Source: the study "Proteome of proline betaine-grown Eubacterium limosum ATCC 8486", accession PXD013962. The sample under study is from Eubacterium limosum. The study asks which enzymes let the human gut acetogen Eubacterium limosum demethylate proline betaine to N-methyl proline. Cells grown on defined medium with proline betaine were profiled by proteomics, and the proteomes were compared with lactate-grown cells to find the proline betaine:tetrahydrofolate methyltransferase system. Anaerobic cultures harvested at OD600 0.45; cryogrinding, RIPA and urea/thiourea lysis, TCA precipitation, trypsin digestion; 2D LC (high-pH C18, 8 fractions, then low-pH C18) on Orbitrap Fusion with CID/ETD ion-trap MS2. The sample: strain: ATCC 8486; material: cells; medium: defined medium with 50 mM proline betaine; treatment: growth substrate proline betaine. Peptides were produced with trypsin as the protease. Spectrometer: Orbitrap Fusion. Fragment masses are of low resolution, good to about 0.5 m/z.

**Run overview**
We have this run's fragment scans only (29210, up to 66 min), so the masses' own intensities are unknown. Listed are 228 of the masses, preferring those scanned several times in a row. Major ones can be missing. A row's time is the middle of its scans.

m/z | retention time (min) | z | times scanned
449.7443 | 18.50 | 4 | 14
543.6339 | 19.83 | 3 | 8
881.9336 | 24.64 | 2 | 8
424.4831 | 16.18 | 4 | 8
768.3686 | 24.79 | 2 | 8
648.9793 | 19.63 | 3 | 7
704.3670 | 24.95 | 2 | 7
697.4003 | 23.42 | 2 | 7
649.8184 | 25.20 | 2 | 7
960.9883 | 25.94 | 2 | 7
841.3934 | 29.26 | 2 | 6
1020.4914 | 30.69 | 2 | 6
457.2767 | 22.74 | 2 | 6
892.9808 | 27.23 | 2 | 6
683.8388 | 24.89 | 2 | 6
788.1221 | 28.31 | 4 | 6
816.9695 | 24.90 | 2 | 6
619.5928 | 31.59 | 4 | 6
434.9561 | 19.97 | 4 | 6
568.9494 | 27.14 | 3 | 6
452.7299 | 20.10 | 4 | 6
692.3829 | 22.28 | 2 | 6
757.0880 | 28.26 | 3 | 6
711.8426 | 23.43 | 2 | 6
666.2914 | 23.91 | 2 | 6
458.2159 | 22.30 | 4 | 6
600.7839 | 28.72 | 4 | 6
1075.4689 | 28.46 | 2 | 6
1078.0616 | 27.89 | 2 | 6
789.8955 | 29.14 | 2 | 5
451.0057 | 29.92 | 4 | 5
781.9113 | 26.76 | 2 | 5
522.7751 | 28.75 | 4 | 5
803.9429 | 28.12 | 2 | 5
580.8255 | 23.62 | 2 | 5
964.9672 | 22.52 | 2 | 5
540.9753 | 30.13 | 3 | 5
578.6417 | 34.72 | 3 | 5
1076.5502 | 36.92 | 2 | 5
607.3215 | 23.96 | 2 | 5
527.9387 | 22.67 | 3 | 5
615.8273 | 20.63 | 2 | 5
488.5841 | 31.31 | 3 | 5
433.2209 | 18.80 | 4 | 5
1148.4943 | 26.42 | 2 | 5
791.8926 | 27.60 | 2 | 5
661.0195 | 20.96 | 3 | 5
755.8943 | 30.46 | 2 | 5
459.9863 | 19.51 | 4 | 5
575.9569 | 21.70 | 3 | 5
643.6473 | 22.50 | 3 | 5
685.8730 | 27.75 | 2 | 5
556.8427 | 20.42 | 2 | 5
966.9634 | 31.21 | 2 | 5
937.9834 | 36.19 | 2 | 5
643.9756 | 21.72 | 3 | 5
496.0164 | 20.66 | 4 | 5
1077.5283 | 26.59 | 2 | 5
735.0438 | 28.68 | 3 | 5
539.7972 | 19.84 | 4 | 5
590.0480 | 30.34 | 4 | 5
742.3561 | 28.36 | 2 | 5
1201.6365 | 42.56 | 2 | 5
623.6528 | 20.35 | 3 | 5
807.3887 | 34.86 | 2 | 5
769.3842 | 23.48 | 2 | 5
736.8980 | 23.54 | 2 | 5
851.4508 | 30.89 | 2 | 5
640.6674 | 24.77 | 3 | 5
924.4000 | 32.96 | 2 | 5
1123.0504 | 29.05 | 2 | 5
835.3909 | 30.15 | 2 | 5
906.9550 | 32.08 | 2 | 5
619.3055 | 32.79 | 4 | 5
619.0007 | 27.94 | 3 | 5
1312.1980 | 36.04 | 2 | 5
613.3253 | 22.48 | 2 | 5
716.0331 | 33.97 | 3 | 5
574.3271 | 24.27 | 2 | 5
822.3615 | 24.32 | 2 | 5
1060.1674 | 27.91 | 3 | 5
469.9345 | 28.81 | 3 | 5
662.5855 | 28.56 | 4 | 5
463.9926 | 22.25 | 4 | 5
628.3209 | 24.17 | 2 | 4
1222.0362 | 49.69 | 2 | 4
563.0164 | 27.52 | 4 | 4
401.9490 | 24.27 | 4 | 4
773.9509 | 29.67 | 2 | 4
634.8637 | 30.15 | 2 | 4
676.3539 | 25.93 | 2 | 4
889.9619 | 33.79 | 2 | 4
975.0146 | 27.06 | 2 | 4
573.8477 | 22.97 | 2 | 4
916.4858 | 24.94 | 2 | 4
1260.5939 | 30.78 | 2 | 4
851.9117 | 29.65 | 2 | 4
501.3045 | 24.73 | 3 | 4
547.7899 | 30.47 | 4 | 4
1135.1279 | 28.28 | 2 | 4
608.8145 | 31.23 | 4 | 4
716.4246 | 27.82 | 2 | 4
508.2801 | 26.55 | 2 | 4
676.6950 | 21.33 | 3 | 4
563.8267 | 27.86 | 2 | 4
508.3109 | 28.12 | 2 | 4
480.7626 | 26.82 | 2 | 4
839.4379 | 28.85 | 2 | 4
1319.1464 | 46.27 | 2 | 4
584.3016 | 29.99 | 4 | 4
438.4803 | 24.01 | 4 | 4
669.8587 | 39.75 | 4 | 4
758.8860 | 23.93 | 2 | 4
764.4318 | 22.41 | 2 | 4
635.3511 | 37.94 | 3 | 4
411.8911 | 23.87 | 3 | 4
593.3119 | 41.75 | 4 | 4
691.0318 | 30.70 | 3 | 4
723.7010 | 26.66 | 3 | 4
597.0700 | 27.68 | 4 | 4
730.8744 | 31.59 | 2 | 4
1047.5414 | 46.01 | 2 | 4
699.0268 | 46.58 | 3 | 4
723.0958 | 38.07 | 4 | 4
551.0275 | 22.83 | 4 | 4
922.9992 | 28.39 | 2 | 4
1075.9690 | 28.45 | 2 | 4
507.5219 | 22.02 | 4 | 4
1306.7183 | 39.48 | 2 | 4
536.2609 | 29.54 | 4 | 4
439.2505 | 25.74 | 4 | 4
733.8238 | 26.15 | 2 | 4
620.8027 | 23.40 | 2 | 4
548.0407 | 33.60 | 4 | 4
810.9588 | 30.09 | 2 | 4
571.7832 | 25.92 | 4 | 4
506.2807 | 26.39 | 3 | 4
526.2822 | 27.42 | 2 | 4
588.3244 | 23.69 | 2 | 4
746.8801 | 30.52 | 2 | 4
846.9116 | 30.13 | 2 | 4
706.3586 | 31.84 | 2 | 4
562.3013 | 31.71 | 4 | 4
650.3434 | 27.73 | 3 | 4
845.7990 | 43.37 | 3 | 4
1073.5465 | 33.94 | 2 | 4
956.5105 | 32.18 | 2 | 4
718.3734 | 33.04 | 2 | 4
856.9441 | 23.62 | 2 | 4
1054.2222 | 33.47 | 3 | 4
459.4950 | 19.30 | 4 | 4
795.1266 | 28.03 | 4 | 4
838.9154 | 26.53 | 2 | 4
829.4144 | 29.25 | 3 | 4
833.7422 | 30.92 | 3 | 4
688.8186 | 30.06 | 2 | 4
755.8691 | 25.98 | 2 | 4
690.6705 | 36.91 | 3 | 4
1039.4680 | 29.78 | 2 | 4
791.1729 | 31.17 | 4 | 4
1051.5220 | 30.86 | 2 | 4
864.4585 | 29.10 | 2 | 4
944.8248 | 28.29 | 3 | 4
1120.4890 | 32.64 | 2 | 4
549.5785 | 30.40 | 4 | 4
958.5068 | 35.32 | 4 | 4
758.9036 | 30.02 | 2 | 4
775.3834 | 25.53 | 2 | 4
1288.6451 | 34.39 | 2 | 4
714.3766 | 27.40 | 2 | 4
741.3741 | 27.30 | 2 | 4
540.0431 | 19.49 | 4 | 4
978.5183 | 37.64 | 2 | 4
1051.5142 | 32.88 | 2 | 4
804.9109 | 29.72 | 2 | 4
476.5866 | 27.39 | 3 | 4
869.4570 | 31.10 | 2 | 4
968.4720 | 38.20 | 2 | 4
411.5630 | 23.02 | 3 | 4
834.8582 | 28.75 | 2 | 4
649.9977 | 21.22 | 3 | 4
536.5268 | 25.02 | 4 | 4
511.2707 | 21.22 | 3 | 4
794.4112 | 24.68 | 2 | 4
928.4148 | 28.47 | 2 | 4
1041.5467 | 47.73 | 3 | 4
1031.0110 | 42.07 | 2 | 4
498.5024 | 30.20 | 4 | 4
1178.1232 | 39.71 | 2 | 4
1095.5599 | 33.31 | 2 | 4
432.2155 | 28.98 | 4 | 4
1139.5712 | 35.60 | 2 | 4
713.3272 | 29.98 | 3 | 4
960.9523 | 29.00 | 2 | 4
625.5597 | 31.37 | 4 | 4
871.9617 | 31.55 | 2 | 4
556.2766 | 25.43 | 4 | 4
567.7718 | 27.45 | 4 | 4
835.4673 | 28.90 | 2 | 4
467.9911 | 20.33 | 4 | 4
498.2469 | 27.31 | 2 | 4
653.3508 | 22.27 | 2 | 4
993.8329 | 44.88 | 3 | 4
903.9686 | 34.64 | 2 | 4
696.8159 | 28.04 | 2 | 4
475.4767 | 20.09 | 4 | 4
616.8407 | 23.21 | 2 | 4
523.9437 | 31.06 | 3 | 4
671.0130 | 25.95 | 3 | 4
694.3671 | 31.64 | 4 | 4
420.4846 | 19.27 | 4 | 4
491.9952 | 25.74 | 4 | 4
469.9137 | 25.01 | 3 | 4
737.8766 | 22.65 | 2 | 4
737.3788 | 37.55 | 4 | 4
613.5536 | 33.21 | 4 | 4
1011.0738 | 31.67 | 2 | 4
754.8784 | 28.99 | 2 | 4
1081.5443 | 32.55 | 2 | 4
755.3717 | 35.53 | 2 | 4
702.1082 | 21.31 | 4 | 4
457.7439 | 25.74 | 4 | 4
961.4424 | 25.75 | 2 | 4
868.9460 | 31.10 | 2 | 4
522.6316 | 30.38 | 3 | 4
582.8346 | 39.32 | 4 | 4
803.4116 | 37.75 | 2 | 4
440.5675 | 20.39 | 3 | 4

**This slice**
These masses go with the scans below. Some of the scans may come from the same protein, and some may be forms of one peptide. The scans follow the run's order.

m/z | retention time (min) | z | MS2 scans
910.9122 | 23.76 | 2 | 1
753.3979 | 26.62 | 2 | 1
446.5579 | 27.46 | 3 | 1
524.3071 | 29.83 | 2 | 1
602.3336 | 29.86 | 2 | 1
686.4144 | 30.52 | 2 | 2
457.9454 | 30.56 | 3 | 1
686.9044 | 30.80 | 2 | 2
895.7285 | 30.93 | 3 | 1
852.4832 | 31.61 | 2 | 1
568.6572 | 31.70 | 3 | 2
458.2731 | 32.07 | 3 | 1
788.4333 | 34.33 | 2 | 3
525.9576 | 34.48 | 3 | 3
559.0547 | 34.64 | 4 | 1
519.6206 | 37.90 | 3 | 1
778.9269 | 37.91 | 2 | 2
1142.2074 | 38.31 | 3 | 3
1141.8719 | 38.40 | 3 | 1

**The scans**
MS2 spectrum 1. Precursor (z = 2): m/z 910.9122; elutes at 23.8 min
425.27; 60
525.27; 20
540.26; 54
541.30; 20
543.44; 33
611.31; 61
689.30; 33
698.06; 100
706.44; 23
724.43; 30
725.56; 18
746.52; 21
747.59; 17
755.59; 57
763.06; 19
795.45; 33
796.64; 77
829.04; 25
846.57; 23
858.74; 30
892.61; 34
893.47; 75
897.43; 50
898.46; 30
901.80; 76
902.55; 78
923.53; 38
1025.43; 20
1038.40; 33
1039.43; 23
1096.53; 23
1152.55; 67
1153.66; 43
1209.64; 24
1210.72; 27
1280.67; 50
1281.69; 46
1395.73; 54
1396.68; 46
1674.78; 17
Best hit: not identified

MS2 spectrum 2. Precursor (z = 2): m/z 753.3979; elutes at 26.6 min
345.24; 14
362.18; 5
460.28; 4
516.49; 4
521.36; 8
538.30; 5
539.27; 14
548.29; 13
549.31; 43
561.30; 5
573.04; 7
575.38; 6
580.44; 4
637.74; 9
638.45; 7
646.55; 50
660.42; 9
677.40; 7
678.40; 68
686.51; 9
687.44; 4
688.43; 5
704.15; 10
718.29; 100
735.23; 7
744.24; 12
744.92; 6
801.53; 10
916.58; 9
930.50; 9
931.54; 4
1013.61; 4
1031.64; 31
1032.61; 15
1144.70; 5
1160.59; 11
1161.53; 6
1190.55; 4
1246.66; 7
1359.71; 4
Best hit: VDFIDDDKQGIIK
Estimated confidence: almost certain
Identified fragments: y6 = 686.51; y7 +D = 801.53; y8 +D = 916.58; y9 +D = 1031.64; y9++ = 516.49; y10 +I = 1144.70; y10++ = 573.04; y11++ +F = 646.55; y12++ +D = 704.15; b3 +VDF = 362.18; b11 = 1246.66; b12 +I = 1359.71; y9-H2O = 1013.61; b3-NH3 = 345.24; b8-H2O = 930.50; a6 = 677.40; p-H2O++ = 744.24; y9 M+1 = 1032.61

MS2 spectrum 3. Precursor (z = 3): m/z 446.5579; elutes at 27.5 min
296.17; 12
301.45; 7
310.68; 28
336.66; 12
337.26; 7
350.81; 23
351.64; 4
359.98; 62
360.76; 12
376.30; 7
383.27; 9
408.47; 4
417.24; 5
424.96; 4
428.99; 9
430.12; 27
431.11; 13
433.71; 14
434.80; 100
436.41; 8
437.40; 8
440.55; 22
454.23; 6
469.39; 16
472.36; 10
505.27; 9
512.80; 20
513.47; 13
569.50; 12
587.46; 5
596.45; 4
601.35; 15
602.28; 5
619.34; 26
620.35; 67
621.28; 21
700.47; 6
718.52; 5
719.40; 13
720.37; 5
Best hit: EALSAFVDETQK
Estimated confidence: almost certain
Identified fragments: y3 +TQK = 376.30; y4 +E = 505.27; y5 +D = 620.35; y6 +V = 719.40; y7++ +F = 433.71; y8++ +A = 469.39; y9++ +S = 512.80; y10++ +L = 569.50; b5 = 472.36; b6 +F = 619.34; b7 +V = 718.52; b8++ +D = 417.24; b3-H2O = 296.17; b4-H2O = 383.27; b5-H2O = 454.23; b6-H2O = 601.35; b7-H2O = 700.47; b7-H2O++ = 350.81; b11-H2O++ = 587.46; b7++ or y6++ = 359.98; p-H2O+++ = 440.55; y5 M+1 = 621.28; y6 M+1 = 720.37

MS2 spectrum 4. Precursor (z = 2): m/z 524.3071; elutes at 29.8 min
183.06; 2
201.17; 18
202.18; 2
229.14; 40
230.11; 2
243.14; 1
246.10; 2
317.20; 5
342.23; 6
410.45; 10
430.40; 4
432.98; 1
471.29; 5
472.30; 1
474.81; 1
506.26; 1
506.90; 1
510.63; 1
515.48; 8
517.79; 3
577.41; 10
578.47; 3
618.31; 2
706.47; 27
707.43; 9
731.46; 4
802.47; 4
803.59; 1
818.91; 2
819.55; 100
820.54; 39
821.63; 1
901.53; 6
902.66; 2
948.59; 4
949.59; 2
Best hit: VEIEFIAVK
Estimated confidence: almost certain
Identified fragments: y2 +VK = 246.10; y3 +A = 317.20; y4 +I = 430.40; y5 +F = 577.41; y6 +E = 706.47; y7 +I = 819.55; y7++ = 410.45; y8 +E = 948.59; b2 +VE = 229.14; b3 +I = 342.23; b4 +E = 471.29; b5 +F = 618.31; b6 +I = 731.46; b8 +AV = 901.53; a2 = 201.17; p-H2O++ = 515.48; b4 M+1 = 472.30; y5 M+1 = 578.47; y6 M+1 = 707.43; y7 M+1 = 820.54; b8 M+1 = 902.66; y8 M+1 = 949.59

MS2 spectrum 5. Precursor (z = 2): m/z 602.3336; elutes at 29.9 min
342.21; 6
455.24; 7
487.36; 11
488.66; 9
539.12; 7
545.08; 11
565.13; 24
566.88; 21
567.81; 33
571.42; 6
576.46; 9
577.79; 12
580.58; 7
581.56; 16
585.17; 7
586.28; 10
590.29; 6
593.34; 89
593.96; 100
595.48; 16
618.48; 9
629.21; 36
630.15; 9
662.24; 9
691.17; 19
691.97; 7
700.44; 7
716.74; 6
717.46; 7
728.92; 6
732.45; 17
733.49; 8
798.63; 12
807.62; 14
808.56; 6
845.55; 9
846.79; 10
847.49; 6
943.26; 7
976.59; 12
Best hit: QVMLNMGAVLK
Estimated confidence: almost certain
Identified fragments: y5 = 487.36; y6 +M = 618.48; y7 +N = 732.45; y8 +L = 845.55; y9 +M = 976.59; b5 = 586.28; b6 +M = 717.46; b3-NH3 = 342.21; b4-NH3 = 455.24; b6-NH3 = 700.44; p-H2O++ = 593.34; y7 M+1 = 733.49

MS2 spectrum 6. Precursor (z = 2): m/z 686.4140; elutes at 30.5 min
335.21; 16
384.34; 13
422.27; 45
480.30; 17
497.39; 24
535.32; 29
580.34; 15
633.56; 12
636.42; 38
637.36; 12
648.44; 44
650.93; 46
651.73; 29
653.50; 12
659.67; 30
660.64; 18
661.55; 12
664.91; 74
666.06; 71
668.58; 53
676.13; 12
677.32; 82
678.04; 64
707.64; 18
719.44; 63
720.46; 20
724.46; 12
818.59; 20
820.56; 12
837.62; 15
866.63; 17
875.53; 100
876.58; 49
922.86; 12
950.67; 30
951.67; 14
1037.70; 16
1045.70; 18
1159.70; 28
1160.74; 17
Best hit: VLNGLGVAIISTSK
Estimated confidence: almost certain
Identified fragments: y3 +TSK = 335.21; y4 +S = 422.27; y5 +I = 535.32; y6 +I = 648.44; y7 +A = 719.44; y8 +V = 818.59; y9 +G = 875.53; y11 +GL = 1045.70; y12 +N = 1159.70; y12++ = 580.34; b4 = 384.34; b5 +L = 497.39; b7 +GV = 653.50; b8 +A = 724.46; b9 +I = 837.62; b10 +I = 950.67; b11 +S = 1037.70; b5-NH3 = 480.30; b9-NH3 = 820.56; p-H2O++ = 677.32; y7 M+1 = 720.46; y9 M+1 = 876.58; b10 M+1 = 951.67; y12 M+1 = 1160.74

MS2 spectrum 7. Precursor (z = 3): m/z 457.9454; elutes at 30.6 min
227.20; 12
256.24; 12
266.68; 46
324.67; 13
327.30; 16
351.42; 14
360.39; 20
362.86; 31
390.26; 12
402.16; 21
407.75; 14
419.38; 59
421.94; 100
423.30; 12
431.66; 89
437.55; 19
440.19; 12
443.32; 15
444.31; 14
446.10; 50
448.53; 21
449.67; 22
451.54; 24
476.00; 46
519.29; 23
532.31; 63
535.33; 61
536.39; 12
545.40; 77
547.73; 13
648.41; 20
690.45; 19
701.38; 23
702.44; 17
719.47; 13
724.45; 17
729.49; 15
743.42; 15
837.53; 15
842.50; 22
The same neutral mass as scan 6, at another charge and at about the same time. The peaks in common include scan 6's b8, b9, y5, y6 and y7.
Best hit: VLNGLGVAIISTSK
Estimated confidence: highly likely
Identified fragments: y5 = 535.33; y6 +I = 648.41; y6++ = 324.67; y7 +A = 719.47; y7++ = 360.39; b8 = 724.45; b8++ = 362.86; b9 +I = 837.53; b9++ = 419.38; b10++ +I = 476.00; b11++ +S = 519.29; y7-H2O++ = 351.42; b3 or b7++ = 327.30; y5 M+1 = 536.39

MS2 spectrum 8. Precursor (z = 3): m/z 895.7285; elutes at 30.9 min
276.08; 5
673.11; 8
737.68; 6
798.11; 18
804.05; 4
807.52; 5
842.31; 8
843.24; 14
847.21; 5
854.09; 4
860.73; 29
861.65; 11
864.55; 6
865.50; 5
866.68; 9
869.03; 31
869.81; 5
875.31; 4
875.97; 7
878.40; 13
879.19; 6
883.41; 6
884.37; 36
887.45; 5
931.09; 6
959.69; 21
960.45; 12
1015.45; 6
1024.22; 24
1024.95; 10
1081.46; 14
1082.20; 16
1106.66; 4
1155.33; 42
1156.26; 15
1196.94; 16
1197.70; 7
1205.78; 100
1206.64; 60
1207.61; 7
Best hit: FQTFDEGEC(cam)VQIMHVGPYADEGR
Estimated confidence: almost certain
Identified fragments: y8 = 864.55; y12++ = 673.11; y15++ +C(cam)VQ = 866.68; y17++ +GE = 959.69; y18++ +E = 1024.22; y19++ +D = 1081.46; y20++ +F = 1155.33; y21++ +T = 1205.78; b2 +FQ = 276.08; y21-H2O++ or y21-NH3++ = 1196.94

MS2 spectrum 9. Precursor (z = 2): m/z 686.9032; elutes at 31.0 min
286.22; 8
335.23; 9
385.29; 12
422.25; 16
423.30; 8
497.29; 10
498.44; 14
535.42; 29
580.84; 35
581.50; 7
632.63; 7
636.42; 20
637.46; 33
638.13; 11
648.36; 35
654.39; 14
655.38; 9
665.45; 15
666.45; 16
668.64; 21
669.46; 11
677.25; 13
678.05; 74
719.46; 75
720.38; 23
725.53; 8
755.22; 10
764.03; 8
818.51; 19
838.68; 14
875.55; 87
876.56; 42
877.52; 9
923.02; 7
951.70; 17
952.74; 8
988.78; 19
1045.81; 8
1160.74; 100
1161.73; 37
Relative to scan 7, this peptide measures about 0.98 Da heavier. The peaks in common include that scan's y5, y6 and y7.
Best hit: VLN(deam)GLGVAIISTSK
Estimated confidence: almost certain
Identified fragments: y3 +TSK = 335.23; y4 +S = 422.25; y5 +I = 535.42; y6 +I = 648.36; y7 +A = 719.46; y8 +V = 818.51; y9 +G = 875.55; y10 +L = 988.78; y11 +G = 1045.81; y12 +N(deam) = 1160.74; y12++ = 580.84; b4 = 385.29; b5 +L = 498.44; b7 +GV = 654.39; b8 +A = 725.53; b9 +I = 838.68; b10 +I = 951.70; b7-H2O = 636.42; y13++ or b7-NH3 = 637.46; p-H2O++ = 678.05; y7 M+1 = 720.38; y9 M+1 = 876.56; b10 M+1 = 952.74; y12 M+1 = 1161.73

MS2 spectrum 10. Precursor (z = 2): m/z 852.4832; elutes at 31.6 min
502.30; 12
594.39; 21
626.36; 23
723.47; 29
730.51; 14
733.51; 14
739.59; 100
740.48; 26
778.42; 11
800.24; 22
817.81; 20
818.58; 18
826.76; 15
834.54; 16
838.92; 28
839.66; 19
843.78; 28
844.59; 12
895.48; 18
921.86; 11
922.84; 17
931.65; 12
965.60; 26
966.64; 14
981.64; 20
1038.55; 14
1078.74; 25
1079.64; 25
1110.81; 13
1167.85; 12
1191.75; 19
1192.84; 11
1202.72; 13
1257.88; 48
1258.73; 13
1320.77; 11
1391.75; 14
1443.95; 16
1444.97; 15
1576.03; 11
Best hit: KAIAEILLEEGYINK
Estimated confidence: almost certain
Identified fragments: y5 = 594.39; y6 +E = 723.47; y8 +LE = 965.60; y9 +L = 1078.74; y10 +I = 1191.75; y11 +E = 1320.77; y12 +A = 1391.75; y14 +AI = 1576.03; b6 = 626.36; b7 +L = 739.59; b9 +LE = 981.64; b10 +E = 1110.81; b11 +G = 1167.85; b13 +YI = 1443.95; y7-H2O or b8-H2O = 834.54; p-H2O++ = 843.78; b7 M+1 = 740.48; y8 M+1 = 966.64; y10 M+1 = 1192.84; b13 M+1 = 1444.97

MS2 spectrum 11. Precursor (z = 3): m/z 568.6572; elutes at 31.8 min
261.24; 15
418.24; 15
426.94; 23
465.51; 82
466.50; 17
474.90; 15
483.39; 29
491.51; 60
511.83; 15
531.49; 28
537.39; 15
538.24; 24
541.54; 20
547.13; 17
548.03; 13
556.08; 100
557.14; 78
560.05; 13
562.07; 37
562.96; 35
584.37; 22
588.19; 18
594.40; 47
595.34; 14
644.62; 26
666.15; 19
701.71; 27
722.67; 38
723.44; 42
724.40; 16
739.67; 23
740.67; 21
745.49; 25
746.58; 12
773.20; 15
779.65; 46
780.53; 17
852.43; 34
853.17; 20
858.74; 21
The same neutral mass as scan 10, in a different charge state and at about the same time. Recurring here: that scan's b7, y5 and y6.
Best hit: KAIAEILLEEGYINK
Estimated confidence: almost certain
Identified fragments: y2 +NK = 261.24; y4 +YI = 537.39; y5 +G = 594.40; y6 +E = 723.44; y7 +E = 852.43; y8++ +L = 483.39; b7 = 739.67; b9++ +LE = 491.51; b10++ +E = 556.08; b11++ +G = 584.37; b12++ +Y = 666.15; b13++ +I = 722.67; b14++ +N = 779.65; y7++ or b8++ = 426.94; y5 M+1 = 595.34; y6 M+1 = 724.40

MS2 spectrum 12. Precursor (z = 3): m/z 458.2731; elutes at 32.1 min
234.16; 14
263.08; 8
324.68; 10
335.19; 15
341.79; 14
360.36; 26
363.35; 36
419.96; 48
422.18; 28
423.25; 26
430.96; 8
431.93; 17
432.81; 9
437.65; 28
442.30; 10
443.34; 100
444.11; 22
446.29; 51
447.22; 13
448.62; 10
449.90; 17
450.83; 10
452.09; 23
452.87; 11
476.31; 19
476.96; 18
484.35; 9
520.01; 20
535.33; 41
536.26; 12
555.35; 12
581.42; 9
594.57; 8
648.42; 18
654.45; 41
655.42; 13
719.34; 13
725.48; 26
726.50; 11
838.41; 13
Same neutral mass as scan 9, at another charge. Shared peaks include scan 9's b7, b8, y3, y4, y5 and y6.
Best hit: VLN(deam)GLGVAIISTSK
Estimated confidence: highly likely
Identified fragments: y2 +SK = 234.16; y3 +T = 335.19; y4 +S = 422.18; y5 +I = 535.33; y6 +I = 648.42; y6++ = 324.68; y7++ +A = 360.36; b6 = 555.35; b7 +V = 654.45; b8 +A = 725.48; b8++ = 363.35; b9++ +I = 419.96; b10++ +I = 476.31; b11++ +S = 520.01; y5 M+1 = 536.26; b7 M+1 = 655.42; b8 M+1 = 726.50

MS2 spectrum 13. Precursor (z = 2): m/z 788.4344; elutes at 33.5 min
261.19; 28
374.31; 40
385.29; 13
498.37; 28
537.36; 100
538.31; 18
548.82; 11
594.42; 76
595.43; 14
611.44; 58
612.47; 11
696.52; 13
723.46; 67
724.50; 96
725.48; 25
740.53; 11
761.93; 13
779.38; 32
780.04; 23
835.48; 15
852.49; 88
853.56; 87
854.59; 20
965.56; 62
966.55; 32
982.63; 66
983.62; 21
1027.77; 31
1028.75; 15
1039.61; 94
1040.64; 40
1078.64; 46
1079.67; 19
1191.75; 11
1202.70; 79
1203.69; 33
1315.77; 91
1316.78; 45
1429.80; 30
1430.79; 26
Compared with scan 11, this peptide measures about 128.10 Da lighter. Recurring here: that scan's y2, y4, y5, y6 and y7. Shifted by that mass: scan 11's b7 to 611.44 (b6 here).
Best hit: AIAEILLEEGYINK
Estimated confidence: almost certain
Identified fragments: y2 +NK = 261.19; y3 +I = 374.31; y4 +Y = 537.36; y5 +G = 594.42; y6 +E = 723.46; y7 +E = 852.49; y8 +L = 965.56; y9 +L = 1078.64; y10 +I = 1191.75; b4 = 385.29; b5 +I = 498.37; b6 +L = 611.44; b7 +L = 724.50; b9 +EE = 982.63; b10 +G = 1039.61; b11 +Y = 1202.70; b12 +I = 1315.77; b13 +N = 1429.80; y12++ or a7 = 696.52; y7-NH3 or b8-H2O = 835.48; p-H2O++ = 779.38; y4 M+1 = 538.31; y5 M+1 = 595.43; b6 M+1 = 612.47; b7 M+1 = 725.48; y8 M+1 = 966.55; b9 M+1 = 983.62; b10 M+1 = 1040.64; y9 M+1 = 1079.67; b11 M+1 = 1203.69; b12 M+1 = 1316.78; b13 M+1 = 1430.79

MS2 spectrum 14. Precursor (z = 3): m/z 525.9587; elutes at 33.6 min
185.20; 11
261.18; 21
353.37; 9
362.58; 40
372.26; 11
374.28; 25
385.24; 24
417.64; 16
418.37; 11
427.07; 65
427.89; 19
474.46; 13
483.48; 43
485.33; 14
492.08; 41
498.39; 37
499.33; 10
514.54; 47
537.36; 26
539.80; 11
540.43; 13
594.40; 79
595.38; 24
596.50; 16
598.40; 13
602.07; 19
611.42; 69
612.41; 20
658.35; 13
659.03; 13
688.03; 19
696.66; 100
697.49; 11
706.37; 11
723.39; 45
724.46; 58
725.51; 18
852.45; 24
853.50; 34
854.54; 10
Same neutral mass as scan 13, at another charge and at about the same time. Recurring here: scan 13's b6, b7, y2, y3, y4, y5, y6 and y7.
Best hit: AIAEILLEEGYINK
Estimated confidence: almost certain
Identified fragments: y2 +NK = 261.18; y3 +I = 374.28; y4 +Y = 537.36; y5 +G = 594.40; y6 +E = 723.39; y7 +E = 852.45; y8++ +L = 483.48; y9++ +L = 539.80; y12++ +AEI = 696.66; b2 +AI = 185.20; b4 +AE = 385.24; b5 +I = 498.39; b6 +L = 611.42; b7 +L = 724.46; b8 +E = 853.50; b9++ +E = 492.08; b11++ +GY = 602.07; b12++ +I = 658.35; y8-H2O++ = 474.46; b7++ or y6++ = 362.58; y7++ or b8++ = 427.07; y6-NH3 or b13-H2O++ = 706.37; b5 M+1 = 499.33; y5 M+1 = 595.38; b6 M+1 = 612.41; b7 M+1 = 725.51; b8 M+1 = 854.54

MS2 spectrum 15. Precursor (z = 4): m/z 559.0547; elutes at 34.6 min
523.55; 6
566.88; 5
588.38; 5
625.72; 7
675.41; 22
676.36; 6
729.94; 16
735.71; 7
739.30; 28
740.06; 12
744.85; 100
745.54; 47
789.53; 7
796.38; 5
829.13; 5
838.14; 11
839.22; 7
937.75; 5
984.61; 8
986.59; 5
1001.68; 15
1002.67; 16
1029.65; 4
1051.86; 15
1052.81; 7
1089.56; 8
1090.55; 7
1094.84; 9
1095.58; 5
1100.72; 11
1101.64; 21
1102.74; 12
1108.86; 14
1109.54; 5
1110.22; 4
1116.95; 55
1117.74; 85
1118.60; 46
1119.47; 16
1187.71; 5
Best hit: not identified

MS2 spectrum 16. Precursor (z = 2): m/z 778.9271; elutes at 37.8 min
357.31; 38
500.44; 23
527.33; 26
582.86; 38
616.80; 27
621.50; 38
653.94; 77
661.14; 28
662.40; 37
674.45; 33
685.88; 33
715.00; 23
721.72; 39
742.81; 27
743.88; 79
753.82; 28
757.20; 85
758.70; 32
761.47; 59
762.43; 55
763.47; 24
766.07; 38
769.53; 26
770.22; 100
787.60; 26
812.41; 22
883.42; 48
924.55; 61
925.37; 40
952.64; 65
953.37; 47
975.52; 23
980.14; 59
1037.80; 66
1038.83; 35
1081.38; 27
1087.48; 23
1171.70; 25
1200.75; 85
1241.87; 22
Best hit: DAEGFIHLFGLPLK
Estimated confidence: almost certain
Identified fragments: y3 +PLK = 357.31; y5 +GL = 527.33; y6 +F = 674.45; y7 +L = 787.60; y8 +H = 924.55; y9 +I = 1037.80; y11 +GF = 1241.87; y11++ = 621.50; y12++ +E = 685.88; y13++ +A = 721.72; b8 = 883.42; b10 +FG = 1087.48; b11 +L = 1200.75; y7-H2O = 769.53; p-H2O++ = 770.22; y8 M+1 = 925.37; y9 M+1 = 1038.83

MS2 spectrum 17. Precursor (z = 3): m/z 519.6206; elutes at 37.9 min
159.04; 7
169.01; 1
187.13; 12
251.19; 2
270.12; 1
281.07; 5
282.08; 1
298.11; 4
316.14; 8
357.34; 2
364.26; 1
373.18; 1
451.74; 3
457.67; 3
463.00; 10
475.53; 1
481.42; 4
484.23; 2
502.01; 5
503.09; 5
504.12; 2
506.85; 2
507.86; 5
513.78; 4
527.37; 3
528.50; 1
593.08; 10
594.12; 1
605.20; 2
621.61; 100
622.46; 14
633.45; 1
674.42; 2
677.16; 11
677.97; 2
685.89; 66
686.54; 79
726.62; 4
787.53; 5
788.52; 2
The same neutral mass as scan 16, at another charge and at about the same time. Recurring here: scan 16's y3, y5, y6, y7, y11++ and y12++.
Best hit: DAEGFIHLFGLPLK
Estimated confidence: almost certain
Identified fragments: y3 +PLK = 357.34; y5 +GL = 527.37; y6 +F = 674.42; y7 +L = 787.53; y8++ +H = 463.00; y10++ +FI = 593.08; y11++ +G = 621.61; y12++ +E = 685.89; b2 +DA = 187.13; b3 +E = 316.14; b4 +G = 373.18; y12-H2O++ = 677.16; b3-H2O = 298.11; b9-H2O++ = 506.85; y5 M+1 = 528.50; y7 M+1 = 788.52

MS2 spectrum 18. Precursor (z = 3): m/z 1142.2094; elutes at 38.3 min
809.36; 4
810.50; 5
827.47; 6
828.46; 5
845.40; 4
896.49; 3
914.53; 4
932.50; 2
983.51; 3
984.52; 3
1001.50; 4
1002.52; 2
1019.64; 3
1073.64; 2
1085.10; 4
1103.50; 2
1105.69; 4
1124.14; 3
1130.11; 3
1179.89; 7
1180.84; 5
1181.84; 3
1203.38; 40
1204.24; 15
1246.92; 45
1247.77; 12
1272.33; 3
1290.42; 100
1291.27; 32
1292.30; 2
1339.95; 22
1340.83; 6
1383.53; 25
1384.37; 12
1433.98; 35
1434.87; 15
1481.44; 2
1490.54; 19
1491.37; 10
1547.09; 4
Best hit: GNC(cam)ILTSVSSPYSLYNAEIASFTTGDLYDHK as its M+1 isotope
Estimated confidence: more likely than not
Could also be: GNC(cam)ILTSVSSPYSLYN(deam)AEIASFTTGDLYDHK (less likely)
The extra dalton could be deamidation or an isotope peak.
Identified fragments for the leading candidate: y21++ = 1203.38; y22++ +S = 1246.92; y23++ +S = 1290.42; y24++ +V = 1339.95; y25++ +S = 1383.53; y26++ +T = 1433.98; y27++ +L = 1490.54; b8 = 845.40; b9 +S = 932.50; b10 +S = 1019.64; b8-H2O = 827.47; b10-H2O = 1001.50; b21-H2O++ = 1105.69

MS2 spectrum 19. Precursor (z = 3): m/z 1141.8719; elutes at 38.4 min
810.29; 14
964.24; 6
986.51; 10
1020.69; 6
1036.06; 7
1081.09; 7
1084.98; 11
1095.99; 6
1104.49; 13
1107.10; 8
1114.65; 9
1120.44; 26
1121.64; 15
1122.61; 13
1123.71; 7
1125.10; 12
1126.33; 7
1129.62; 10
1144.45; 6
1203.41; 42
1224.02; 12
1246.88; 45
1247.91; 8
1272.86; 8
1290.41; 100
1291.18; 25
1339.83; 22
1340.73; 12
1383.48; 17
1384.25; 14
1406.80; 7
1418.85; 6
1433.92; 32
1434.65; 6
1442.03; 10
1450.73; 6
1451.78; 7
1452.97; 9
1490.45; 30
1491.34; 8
Best hit: GNC(cam)ILTSVSSPYSLYNAEIASFTTGDLYDHK
Estimated confidence: about even
Identified fragments: y21++ = 1203.41; y22++ +S = 1246.88; y23++ +S = 1290.41; y24++ +V = 1339.83; y25++ +S = 1383.48; y26++ +T = 1433.92; y27++ +L = 1490.45; y29+++ +C(cam)I = 1084.98; b21++ = 1114.65; y13-NH3 = 1450.73; a14 = 1451.78

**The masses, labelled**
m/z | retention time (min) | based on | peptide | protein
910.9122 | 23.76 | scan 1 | unknown | -
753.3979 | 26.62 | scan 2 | VDFIDDDKQGIIK | rpsH
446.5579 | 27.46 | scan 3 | EALSAFVDETQK | argG
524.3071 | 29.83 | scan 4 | VEIEFIAVK | Reactive intermediate/imine deaminase (A0AAC9W4I6)
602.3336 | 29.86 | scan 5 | QVMLNMGAVLK | Reactive intermediate/imine deaminase (A0AAC9W4I6)
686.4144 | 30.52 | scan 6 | VLNGLGVAIISTSK | rpsH
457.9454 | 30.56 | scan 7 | VLNGLGVAIISTSK | rpsH
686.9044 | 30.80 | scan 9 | VLN(deam)GLGVAIISTSK | rpsH
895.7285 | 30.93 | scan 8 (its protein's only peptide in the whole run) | FQTFDEGEC(cam)VQIMHVGPYADEGR | Transcriptional regulator (A0AAC9W1T5) (rests on one peptide)
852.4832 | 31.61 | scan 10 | KAIAEILLEEGYINK | rpsH
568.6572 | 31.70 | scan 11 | KAIAEILLEEGYINK | rpsH
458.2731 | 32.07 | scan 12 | VLN(deam)GLGVAIISTSK | rpsH
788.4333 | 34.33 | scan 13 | AIAEILLEEGYINK | rpsH
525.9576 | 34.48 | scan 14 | AIAEILLEEGYINK | rpsH
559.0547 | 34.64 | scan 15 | unknown | -
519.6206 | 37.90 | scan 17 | DAEGFIHLFGLPLK | argG
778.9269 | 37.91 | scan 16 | DAEGFIHLFGLPLK | argG
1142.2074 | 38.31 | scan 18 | GNC(cam)ILTSVSSPYSLYNAEIASFTTGDLYDHK as its M+1 isotope (uncertain) | argG
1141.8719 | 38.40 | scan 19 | GNC(cam)ILTSVSSPYSLYNAEIASFTTGDLYDHK (uncertain) | argG, if the peptide is right

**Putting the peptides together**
- Scans 2, 6, 7, 9, 10, 11, 12, 13 and 14: 4 peptides of Small ribosomal subunit protein uS8 (rpsH, A0A0U2VHD9). These scans cover residues 34-61 and 97-110 of its 132 residues.
- Scans 3, 16, 17 and 18: 3 peptides of Argininosuccinate synthase (argG, A0A1H0N1J3). These scans cover residues 324-335 and 348-392 of its 413 residues. Scan 19 may belong here too.
- Scans 4 and 5: 2 peptides of Reactive intermediate/imine deaminase (B2M23_18290, A0AAC9W4I6). These scans cover residues 52-62 and 116-124 of its 124 residues.